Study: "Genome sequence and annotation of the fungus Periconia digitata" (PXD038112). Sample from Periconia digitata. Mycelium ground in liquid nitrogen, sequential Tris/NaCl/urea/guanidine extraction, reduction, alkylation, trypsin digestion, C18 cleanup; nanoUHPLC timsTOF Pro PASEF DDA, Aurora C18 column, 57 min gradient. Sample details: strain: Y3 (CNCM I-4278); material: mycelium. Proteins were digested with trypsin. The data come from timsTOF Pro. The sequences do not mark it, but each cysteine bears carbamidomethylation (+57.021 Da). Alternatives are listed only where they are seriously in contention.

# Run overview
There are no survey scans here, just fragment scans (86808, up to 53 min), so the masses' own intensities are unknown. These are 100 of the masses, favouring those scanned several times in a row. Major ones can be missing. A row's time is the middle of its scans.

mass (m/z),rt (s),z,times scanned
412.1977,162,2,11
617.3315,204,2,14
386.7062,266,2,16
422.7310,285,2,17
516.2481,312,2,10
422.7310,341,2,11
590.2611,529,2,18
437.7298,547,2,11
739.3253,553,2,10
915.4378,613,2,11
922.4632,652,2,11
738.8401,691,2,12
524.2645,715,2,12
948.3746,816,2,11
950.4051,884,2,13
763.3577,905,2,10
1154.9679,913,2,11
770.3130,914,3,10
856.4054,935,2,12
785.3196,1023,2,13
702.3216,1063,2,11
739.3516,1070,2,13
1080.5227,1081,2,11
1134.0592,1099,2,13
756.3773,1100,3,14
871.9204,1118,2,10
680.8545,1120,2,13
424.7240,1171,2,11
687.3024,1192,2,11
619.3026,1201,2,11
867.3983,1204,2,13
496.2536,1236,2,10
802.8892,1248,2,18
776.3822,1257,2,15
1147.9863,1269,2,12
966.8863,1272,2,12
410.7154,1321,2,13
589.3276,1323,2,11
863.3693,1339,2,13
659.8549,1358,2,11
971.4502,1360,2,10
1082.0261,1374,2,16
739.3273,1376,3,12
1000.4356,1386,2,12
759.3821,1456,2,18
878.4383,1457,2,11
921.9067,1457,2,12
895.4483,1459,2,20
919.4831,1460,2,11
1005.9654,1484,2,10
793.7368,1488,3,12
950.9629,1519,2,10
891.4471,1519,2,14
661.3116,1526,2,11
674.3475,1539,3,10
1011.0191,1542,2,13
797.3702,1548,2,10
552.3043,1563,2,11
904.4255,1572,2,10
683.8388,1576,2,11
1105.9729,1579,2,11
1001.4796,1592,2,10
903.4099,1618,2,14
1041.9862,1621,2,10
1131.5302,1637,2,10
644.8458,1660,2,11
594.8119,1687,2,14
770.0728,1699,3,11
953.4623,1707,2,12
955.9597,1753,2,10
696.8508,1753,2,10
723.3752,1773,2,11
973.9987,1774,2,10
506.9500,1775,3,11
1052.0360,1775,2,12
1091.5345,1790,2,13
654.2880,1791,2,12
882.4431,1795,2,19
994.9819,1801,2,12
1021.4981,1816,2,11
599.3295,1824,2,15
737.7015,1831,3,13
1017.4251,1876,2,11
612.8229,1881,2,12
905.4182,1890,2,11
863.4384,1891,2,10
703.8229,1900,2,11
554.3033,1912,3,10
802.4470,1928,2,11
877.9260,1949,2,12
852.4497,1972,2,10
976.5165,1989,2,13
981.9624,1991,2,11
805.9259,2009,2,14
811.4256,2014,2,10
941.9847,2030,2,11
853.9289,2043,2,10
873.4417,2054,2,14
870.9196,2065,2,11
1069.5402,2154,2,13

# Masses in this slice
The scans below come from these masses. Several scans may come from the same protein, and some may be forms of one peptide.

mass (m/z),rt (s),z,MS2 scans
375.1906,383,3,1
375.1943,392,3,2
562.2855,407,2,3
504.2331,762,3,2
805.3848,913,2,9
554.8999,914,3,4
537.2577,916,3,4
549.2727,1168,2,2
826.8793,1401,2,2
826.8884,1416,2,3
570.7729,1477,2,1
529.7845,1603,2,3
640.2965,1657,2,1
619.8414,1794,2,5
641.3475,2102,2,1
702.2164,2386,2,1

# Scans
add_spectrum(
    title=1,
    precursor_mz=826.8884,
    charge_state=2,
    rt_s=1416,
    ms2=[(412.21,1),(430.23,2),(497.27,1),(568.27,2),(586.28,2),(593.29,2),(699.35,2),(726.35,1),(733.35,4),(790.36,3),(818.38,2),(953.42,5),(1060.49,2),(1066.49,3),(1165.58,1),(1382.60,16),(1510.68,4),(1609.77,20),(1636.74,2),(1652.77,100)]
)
Candidate sequences: {"(carb)-VKPEFASEEYPEGK": "low"}
Protein: 6-phosphogluconate dehydrogenase, decarboxylating (PDIGIT_LOCUS8259, A0A9W4XRT0), if the peptide is right
Matched peaks: 412.21 = y4-H2O, 430.23 = y4, 497.27 = b4, 593.29 = y5, 818.38 = p-NH3++, 1060.49 = b9, 1382.60 = y12, 1510.68 = y13, 1652.77 = p

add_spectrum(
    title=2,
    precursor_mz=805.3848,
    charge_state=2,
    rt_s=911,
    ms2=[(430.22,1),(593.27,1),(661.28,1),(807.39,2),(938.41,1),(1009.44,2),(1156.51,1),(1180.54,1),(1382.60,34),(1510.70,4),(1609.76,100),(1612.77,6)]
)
Candidate sequences: {"VKPEFASEEYPEGK": "high"}
Protein: 6-phosphogluconate dehydrogenase, decarboxylating (PDIGIT_LOCUS8259, A0A9W4XRT0)
Matched peaks: 430.22 = y4, 661.28 = internal-PEFASE, 938.41 = y8, 1009.44 = y9, 1156.51 = y10, 1180.54 = b10, 1382.60 = y12, 1510.70 = y13, 1609.76 = p

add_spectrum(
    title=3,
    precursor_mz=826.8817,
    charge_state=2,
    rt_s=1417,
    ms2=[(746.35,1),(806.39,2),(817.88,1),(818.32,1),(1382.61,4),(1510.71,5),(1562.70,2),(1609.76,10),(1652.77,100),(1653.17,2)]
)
Candidate sequences: {"(carb)-VKPEFASEEYPEGK": "low"}
Protein: 6-phosphogluconate dehydrogenase, decarboxylating (PDIGIT_LOCUS8259, A0A9W4XRT0), if the peptide is right
Matched peaks: 817.88 = p-H2O++, 1382.61 = y12, 1510.71 = y13

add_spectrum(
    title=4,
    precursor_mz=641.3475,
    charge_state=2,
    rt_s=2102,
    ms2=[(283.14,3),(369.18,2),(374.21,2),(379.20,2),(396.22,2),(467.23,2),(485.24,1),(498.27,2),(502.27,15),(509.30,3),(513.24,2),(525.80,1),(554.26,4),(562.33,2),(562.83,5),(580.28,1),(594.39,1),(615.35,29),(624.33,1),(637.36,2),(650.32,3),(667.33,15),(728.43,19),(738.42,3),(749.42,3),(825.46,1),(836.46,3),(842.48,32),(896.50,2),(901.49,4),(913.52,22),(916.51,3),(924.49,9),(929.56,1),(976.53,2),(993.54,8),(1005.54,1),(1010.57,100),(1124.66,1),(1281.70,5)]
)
Candidate sequences: {"(carb)-DLPANLLQAQR": "high"}
Protein: 6-phosphogluconate dehydrogenase, decarboxylating (PDIGIT_LOCUS8259, A0A9W4XRT0)
Matched peaks: 374.21 = y3, 396.22 = internal-LPAN, 485.24 = y4-NH3, 502.27 = y4, 509.30 = internal-PANLL, 554.26 = b5, 562.33 = y10++, 615.35 = y5, 637.36 = internal-PANLLQ, 667.33 = b6, 728.43 = y6, 842.48 = y7, 896.50 = y8-NH3, 913.52 = y8, 993.54 = y9-NH3, 1010.57 = y9

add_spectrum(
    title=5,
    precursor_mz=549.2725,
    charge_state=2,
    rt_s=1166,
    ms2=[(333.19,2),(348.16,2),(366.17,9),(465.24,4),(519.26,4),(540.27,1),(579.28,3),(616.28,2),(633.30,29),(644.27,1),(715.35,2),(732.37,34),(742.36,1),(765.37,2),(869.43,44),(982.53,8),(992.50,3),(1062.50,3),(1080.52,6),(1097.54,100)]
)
Candidate sequences: {"DIHVNWTGR": "very high"}
Protein: 6-phosphogluconate dehydrogenase, decarboxylating (PDIGIT_LOCUS8259, A0A9W4XRT0)
Matched peaks: 333.19 = y3, 348.16 = b3-H2O, 366.17 = b3, 465.24 = b4, 519.26 = y4, 540.27 = p-H2O++, 579.28 = b5, 616.28 = y5-NH3, 633.30 = y5, 715.35 = y6-NH3, 732.37 = y6, 765.37 = b6, 869.43 = y7, 1097.54 = p

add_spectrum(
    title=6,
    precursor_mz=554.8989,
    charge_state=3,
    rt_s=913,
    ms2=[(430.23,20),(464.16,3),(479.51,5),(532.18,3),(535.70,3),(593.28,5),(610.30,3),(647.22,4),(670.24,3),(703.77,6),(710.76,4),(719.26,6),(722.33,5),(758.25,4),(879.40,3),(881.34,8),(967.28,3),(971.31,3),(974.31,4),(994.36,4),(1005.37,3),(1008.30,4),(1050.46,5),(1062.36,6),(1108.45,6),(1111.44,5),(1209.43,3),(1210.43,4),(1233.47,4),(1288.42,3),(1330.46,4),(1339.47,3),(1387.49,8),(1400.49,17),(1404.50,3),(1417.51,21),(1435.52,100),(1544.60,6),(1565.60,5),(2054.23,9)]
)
Candidate sequences: {"VKPEFASEEYPEGK, carrying an iron(III) ion in place of three protons (+52.911 Da) at an undetermined site": "low"}
Protein: 6-phosphogluconate dehydrogenase, decarboxylating (PDIGIT_LOCUS8259, A0A9W4XRT0), if the peptide is right
Matched peaks: 430.23 = y4, 535.70 = b9++, 593.28 = y5, 722.33 = y6, 974.31 = y8-NH3, 1062.36 = y9, 1209.43 = y10, 1210.43 = y10 isotope, 1233.47 = b10, 1417.51 = y12-H2O, 1435.52 = y12

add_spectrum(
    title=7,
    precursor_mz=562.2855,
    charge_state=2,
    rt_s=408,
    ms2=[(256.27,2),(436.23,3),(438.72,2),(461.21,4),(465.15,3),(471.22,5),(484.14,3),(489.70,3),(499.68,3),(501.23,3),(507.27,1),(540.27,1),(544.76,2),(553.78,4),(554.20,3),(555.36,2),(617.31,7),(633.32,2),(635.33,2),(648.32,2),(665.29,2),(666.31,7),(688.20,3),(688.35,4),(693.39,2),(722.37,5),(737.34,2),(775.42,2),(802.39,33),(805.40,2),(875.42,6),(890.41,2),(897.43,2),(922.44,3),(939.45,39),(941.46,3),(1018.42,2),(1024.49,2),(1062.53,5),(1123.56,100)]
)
Candidate sequences: {"AIHNAQAGWR": "very high"}
Protein: 6-phosphogluconate dehydrogenase, decarboxylating (PDIGIT_LOCUS8259, A0A9W4XRT0)
Matched peaks: 436.23 = b4, 507.27 = b5, 553.78 = p-NH3++, 617.31 = y5, 635.33 = b6, 688.35 = y6, 802.39 = y7, 939.45 = y8, 1123.56 = p

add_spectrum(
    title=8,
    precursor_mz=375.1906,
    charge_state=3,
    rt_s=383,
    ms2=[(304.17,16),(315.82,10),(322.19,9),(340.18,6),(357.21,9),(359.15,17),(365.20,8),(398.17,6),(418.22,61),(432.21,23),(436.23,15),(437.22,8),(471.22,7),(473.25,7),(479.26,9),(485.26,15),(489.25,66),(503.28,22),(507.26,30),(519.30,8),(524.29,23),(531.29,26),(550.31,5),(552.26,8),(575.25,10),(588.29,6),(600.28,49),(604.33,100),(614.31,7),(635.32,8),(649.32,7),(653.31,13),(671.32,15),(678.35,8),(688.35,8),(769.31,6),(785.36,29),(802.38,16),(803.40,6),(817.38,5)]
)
The same neutral mass as scan 7, at another charge and at about the same time. Recurring here: scan 7's b4, b5, b6, y6 and y7.
Candidate sequences: {"AIHNAQAGWR": "very high"}
Protein: 6-phosphogluconate dehydrogenase, decarboxylating (PDIGIT_LOCUS8259, A0A9W4XRT0)
Matched peaks: 304.17 = b3-H2O, 322.19 = b3, 418.22 = y3, 436.23 = b4, 489.25 = y4, 507.26 = b5, 600.28 = y5-NH3, 635.32 = b6, 671.32 = y6-NH3, 688.35 = y6, 785.36 = y7-NH3, 802.38 = y7

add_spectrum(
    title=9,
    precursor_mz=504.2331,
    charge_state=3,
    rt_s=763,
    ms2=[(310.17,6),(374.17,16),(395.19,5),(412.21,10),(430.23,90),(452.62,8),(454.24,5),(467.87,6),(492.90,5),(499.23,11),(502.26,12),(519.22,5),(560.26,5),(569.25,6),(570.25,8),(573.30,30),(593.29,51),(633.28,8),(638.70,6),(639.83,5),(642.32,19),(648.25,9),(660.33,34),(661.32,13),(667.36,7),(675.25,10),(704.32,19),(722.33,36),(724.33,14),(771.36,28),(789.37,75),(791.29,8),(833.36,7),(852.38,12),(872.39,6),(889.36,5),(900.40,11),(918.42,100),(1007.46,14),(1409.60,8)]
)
Candidate sequences: {"KPEFASEEYPEGK": "very high"}
Protein: 6-phosphogluconate dehydrogenase, decarboxylating (PDIGIT_LOCUS8259, A0A9W4XRT0)
Matched peaks: 374.17 = internal-PEF, 395.19 = b7++, 412.21 = y4-H2O, 430.23 = y4, 502.26 = b4, 570.25 = y10-NH3++, 573.30 = b5, 593.29 = y5, 642.32 = b6-H2O, 660.33 = b6, 704.32 = y6-H2O, 722.33 = y6, 771.36 = b7-H2O, 789.37 = b7, 833.36 = y7-H2O, 900.40 = b8-H2O, 918.42 = b8

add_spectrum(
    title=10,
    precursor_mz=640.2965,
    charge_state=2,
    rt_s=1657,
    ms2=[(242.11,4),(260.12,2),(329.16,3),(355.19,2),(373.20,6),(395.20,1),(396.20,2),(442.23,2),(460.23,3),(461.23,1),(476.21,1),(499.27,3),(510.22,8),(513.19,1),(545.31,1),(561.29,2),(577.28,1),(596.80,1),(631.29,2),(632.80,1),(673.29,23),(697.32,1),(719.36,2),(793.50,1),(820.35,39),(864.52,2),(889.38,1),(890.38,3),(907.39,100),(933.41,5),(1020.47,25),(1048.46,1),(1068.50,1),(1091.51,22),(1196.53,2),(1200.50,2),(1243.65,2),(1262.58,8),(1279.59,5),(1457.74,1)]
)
Candidate sequences: {"STALSFYDGYR": "very high"}
Protein: 6-phosphogluconate dehydrogenase, decarboxylating (PDIGIT_LOCUS8259, A0A9W4XRT0)
Matched peaks: 242.11 = b3-H2O, 260.12 = b3, 355.19 = b4-H2O, 373.20 = b4, 395.20 = y3, 442.23 = b5-H2O, 510.22 = y4, 513.19 = internal-SFYD, 631.29 = p-H2O++, 673.29 = y5, 820.35 = y6, 889.38 = y7-H2O, 907.39 = y7, 1020.47 = y8, 1091.51 = y9, 1279.59 = p

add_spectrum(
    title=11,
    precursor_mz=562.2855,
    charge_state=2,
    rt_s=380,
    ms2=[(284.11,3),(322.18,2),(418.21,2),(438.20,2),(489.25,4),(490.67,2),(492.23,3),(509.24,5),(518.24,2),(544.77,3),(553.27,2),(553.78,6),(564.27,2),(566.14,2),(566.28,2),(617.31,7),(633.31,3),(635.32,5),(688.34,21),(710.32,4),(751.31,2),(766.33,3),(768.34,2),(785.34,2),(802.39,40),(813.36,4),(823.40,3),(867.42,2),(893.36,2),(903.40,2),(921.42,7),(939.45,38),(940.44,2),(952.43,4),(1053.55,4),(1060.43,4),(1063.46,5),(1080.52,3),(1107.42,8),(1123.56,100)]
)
The same precursor as scan 7 and at about the same time. Recurring here: that scan's b6, y5, y6, y7 and y8.
Candidate sequences: {"AIHNAQAGWR": "very high"}
Protein: 6-phosphogluconate dehydrogenase, decarboxylating (PDIGIT_LOCUS8259, A0A9W4XRT0)
Matched peaks: 322.18 = b3, 418.21 = y3, 489.25 = y4, 553.78 = p-NH3++, 617.31 = y5, 635.32 = b6, 688.34 = y6, 802.39 = y7, 939.45 = y8, 1123.56 = p

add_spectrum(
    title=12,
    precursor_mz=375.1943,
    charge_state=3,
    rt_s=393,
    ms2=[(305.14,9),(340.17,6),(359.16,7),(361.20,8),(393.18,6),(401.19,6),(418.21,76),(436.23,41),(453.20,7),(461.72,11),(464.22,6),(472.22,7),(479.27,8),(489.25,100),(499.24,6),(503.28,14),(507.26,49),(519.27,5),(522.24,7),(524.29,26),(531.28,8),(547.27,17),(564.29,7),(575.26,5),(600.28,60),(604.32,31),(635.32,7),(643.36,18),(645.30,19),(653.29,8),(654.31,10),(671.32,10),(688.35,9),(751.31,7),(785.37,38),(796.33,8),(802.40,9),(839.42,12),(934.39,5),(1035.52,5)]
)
Same neutral mass as scan 7, at another charge and at about the same time. Shared peaks include scan 7's b4, b5, b6 and y6.
Candidate sequences: {"AIHNAQAGWR": "very high"}
Protein: 6-phosphogluconate dehydrogenase, decarboxylating (PDIGIT_LOCUS8259, A0A9W4XRT0)
Matched peaks: 361.20 = y2, 393.18 = y7-NH3++, 401.19 = y3-NH3, 418.21 = y3, 436.23 = b4, 461.72 = y8-NH3++, 472.22 = y4-NH3, 489.25 = y4, 507.26 = b5, 600.28 = y5-NH3, 635.32 = b6, 671.32 = y6-NH3, 688.35 = y6, 785.37 = y7-NH3

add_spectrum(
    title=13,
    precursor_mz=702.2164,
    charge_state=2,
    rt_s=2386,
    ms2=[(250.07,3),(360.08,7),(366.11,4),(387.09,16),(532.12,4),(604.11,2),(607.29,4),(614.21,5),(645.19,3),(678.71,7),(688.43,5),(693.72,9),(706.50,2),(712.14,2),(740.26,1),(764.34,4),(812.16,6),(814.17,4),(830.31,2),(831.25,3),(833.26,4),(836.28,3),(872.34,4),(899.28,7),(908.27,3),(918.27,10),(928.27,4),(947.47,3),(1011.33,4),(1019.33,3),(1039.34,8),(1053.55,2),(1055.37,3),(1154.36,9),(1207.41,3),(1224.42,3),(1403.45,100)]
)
Candidate sequences: unknown

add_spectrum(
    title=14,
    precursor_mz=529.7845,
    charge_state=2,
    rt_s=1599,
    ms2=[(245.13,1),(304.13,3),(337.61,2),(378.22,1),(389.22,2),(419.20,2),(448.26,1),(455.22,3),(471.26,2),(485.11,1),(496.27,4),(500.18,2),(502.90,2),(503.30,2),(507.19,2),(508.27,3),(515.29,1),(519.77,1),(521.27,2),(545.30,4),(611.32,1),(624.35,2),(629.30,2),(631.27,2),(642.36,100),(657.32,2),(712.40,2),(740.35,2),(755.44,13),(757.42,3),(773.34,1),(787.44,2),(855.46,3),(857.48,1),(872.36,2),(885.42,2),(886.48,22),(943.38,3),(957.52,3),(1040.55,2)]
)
Candidate sequences: {"TAMLPPVMAK": "very high"}
Protein: Catabolite repression protein creC (PDIGIT_LOCUS4835, A0A9W4UBP3)
Matched peaks: 245.13 = internal-ML, 304.13 = b3, 378.22 = y7++, 448.26 = y4, 521.27 = p-NH3++, 611.32 = b6, 642.36 = y6, 755.44 = y7, 886.48 = y8, 957.52 = y9

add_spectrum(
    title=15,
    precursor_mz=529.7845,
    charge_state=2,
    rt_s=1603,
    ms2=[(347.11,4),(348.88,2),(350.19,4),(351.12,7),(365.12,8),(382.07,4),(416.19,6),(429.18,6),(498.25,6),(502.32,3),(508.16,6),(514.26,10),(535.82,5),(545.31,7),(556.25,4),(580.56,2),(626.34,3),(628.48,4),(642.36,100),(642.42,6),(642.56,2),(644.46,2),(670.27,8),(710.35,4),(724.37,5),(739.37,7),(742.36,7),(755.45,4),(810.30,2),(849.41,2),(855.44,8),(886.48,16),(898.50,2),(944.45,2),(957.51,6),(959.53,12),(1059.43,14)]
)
The same precursor as scan 14 and at about the same time. The peaks in common include that scan's y6, y7, y8 and y9.
Candidate sequences: {"TAMLPPVMAK": "very high"}
Protein: Catabolite repression protein creC (PDIGIT_LOCUS4835, A0A9W4UBP3)
Matched peaks: 514.26 = b5, 545.31 = y5, 642.36 = y6, 755.45 = y7, 886.48 = y8, 957.51 = y9

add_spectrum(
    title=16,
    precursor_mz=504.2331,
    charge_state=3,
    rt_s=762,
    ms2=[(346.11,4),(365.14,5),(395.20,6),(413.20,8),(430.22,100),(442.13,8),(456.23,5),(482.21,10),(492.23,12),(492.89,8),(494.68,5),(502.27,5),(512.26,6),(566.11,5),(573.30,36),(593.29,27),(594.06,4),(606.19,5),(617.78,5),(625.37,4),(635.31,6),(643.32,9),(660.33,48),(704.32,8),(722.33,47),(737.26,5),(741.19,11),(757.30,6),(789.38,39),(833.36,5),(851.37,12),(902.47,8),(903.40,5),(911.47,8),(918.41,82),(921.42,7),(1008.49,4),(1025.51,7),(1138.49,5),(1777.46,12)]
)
Same precursor as scan 9 and at about the same time. Recurring here: scan 9's b5, b6, b7, b7++, b8, y4, y5 and y6.
Candidate sequences: {"KPEFASEEYPEGK": "very high"}
Protein: 6-phosphogluconate dehydrogenase, decarboxylating (PDIGIT_LOCUS8259, A0A9W4XRT0)
Matched peaks: 395.20 = b7++, 413.20 = y4-NH3, 430.22 = y4, 502.27 = b4, 573.30 = b5, 593.29 = y5, 660.33 = b6, 704.32 = y6-H2O, 722.33 = y6, 789.38 = b7, 833.36 = y7-H2O, 851.37 = y7, 918.41 = b8, 1138.49 = y10-H2O

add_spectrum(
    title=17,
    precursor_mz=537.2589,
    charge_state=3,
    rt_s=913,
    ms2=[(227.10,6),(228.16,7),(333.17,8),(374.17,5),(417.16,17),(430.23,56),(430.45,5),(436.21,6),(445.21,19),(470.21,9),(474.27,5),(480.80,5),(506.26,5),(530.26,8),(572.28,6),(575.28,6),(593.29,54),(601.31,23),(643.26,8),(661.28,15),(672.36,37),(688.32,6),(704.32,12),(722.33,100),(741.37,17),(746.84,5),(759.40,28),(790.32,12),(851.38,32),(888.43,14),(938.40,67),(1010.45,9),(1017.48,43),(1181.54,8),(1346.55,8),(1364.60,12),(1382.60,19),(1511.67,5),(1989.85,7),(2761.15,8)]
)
The same neutral mass as scan 2, at another charge and at about the same time. The peaks in common include that scan's y4, y8 and y12.
Candidate sequences: {"VKPEFASEEYPEGK": "very high"}
Protein: 6-phosphogluconate dehydrogenase, decarboxylating (PDIGIT_LOCUS8259, A0A9W4XRT0)
Matched peaks: 333.17 = y3, 374.17 = internal-PEF, 417.16 = internal-ASEE, 430.23 = y4, 436.21 = b8-NH3++, 575.28 = y5-H2O, 593.29 = y5, 672.36 = b6, 704.32 = y6-H2O, 722.33 = y6, 746.84 = y13-H2O++, 759.40 = b7, 851.38 = y7, 888.43 = b8, 938.40 = y8, 1017.48 = b9, 1364.60 = y12-H2O, 1382.60 = y12

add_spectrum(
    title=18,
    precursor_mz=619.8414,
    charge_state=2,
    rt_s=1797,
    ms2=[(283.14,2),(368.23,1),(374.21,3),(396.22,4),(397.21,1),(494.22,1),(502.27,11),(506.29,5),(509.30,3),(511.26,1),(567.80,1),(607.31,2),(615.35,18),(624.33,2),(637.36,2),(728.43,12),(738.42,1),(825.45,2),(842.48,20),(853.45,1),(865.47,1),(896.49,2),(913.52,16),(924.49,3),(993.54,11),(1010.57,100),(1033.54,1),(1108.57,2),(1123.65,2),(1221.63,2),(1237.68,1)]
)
Relative to scan 4, the neutral mass is about 43.01 Da lighter. Recurring here: scan 4's y3, y4, y5, y6, y7, y8 and y9. Shifted by that mass: that scan's b6 to 624.33.
Candidate sequences: {"DLPANLLQAQR": "very high"}
Protein: 6-phosphogluconate dehydrogenase, decarboxylating (PDIGIT_LOCUS8259, A0A9W4XRT0)
Matched peaks: 283.14 = internal-PAN, 374.21 = y3, 396.22 = internal-LPAN, 397.21 = b4, 494.22 = b5-NH3, 502.27 = y4, 509.30 = internal-PANLL, 607.31 = b6-NH3, 615.35 = y5, 624.33 = b6, 637.36 = internal-PANLLQ, 728.43 = y6, 825.45 = y7-NH3, 842.48 = y7, 865.47 = b8, 896.49 = y8-NH3, 913.52 = y8, 993.54 = y9-NH3, 1010.57 = y9, 1123.65 = y10

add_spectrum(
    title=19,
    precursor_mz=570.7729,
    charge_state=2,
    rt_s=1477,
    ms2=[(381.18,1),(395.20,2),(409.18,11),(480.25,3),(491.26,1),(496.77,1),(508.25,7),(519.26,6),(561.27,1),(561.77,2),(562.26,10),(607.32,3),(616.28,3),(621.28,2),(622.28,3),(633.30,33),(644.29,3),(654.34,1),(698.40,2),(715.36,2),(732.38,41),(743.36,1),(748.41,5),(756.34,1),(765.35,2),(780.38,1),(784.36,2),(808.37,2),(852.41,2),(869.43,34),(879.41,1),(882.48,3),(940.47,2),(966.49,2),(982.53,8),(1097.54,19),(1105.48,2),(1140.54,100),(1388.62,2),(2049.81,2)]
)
Against scan 5, the neutral mass is about 43.00 Da heavier. Shared peaks include scan 5's y4, y5, y6 and y7. Moved by the same mass: scan 5's b3 to 409.18, b4 to 508.25, b5 to 622.28, b6 to 808.37.
Candidate sequences: {"(carb)-DIHVNWTGR": "moderate"}
Protein: 6-phosphogluconate dehydrogenase, decarboxylating (PDIGIT_LOCUS8259, A0A9W4XRT0), if the peptide is right
Matched peaks: 381.18 = a3, 409.18 = b3, 480.25 = a4, 508.25 = b4, 519.26 = y4, 561.77 = p-H2O++, 562.26 = p-NH3++, 616.28 = y5-NH3, 622.28 = b5, 633.30 = y5, 715.36 = y6-NH3, 732.38 = y6, 780.38 = a6, 808.37 = b6, 852.41 = y7-NH3, 869.43 = y7, 1140.54 = p

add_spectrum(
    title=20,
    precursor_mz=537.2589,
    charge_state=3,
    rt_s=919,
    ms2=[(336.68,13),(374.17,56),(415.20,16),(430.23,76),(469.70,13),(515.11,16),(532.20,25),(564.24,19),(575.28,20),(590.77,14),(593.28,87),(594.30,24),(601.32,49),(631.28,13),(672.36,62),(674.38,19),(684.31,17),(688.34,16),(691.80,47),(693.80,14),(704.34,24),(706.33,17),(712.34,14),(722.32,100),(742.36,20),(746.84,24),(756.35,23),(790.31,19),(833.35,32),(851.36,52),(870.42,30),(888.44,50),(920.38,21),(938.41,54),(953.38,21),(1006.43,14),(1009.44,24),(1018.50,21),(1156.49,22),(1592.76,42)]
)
Same precursor as scan 17 and at about the same time. Recurring here: that scan's b6, b8, y4, y5, y6, y7 and y8.
Candidate sequences: {"VKPEFASEEYPEGK": "very high"}
Protein: 6-phosphogluconate dehydrogenase, decarboxylating (PDIGIT_LOCUS8259, A0A9W4XRT0)
Matched peaks: 336.68 = b6++, 374.17 = internal-PEF, 430.23 = y4, 469.70 = y8++, 575.28 = y5-H2O, 590.77 = b10++, 593.28 = y5, 601.32 = b5, 672.36 = b6, 691.80 = y12++, 722.32 = y6, 742.36 = b7-NH3, 746.84 = y13-H2O++, 833.35 = y7-H2O, 851.36 = y7, 870.42 = b8-H2O, 888.44 = b8, 920.38 = y8-H2O, 938.41 = y8, 1009.44 = y9, 1156.49 = y10

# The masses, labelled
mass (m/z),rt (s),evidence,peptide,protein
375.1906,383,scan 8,AIHNAQAGWR,"6-phosphogluconate dehydrogenase, decarboxylating (A0A9W4XRT0)"
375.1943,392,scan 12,AIHNAQAGWR,"6-phosphogluconate dehydrogenase, decarboxylating (A0A9W4XRT0)"
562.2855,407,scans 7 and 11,AIHNAQAGWR,"6-phosphogluconate dehydrogenase, decarboxylating (A0A9W4XRT0)"
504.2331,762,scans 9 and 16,KPEFASEEYPEGK,"6-phosphogluconate dehydrogenase, decarboxylating (A0A9W4XRT0)"
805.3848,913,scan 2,VKPEFASEEYPEGK,"6-phosphogluconate dehydrogenase, decarboxylating (A0A9W4XRT0)"
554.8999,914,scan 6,VKPEFASEEYPEGK with an iron(III) ion in place of three protons (+52.911 Da); the site is not settled (only a guess),"6-phosphogluconate dehydrogenase, decarboxylating (A0A9W4XRT0), if the peptide is right"
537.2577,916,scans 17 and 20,VKPEFASEEYPEGK,"6-phosphogluconate dehydrogenase, decarboxylating (A0A9W4XRT0)"
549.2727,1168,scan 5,DIHVNWTGR,"6-phosphogluconate dehydrogenase, decarboxylating (A0A9W4XRT0)"
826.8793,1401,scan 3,(carb)-VKPEFASEEYPEGK (only a guess),"6-phosphogluconate dehydrogenase, decarboxylating (A0A9W4XRT0), if the peptide is right"
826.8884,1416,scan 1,(carb)-VKPEFASEEYPEGK (only a guess),"6-phosphogluconate dehydrogenase, decarboxylating (A0A9W4XRT0), if the peptide is right"
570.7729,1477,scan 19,(carb)-DIHVNWTGR (uncertain),"6-phosphogluconate dehydrogenase, decarboxylating (A0A9W4XRT0), if the peptide is right"
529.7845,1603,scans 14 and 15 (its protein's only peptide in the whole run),TAMLPPVMAK,Catabolite repression protein creC (A0A9W4UBP3) (rests on one peptide)
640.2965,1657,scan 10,STALSFYDGYR,"6-phosphogluconate dehydrogenase, decarboxylating (A0A9W4XRT0)"
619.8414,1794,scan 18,DLPANLLQAQR,"6-phosphogluconate dehydrogenase, decarboxylating (A0A9W4XRT0)"
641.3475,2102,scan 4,(carb)-DLPANLLQAQR,"6-phosphogluconate dehydrogenase, decarboxylating (A0A9W4XRT0)"
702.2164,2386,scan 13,unassigned,-

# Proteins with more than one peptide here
- Scans 2, 4, 5, 7, 8, 9, 10, 11, 12, 16, 17, 18 and 20: 6 peptides of 6-phosphogluconate dehydrogenase, decarboxylating (PDIGIT_LOCUS8259, A0A9W4XRT0). These scans cover residues 401-410, 427-437, 440-450 and 460-482 of its 493 residues. Scans 1, 3, 6 and 19 may belong here too.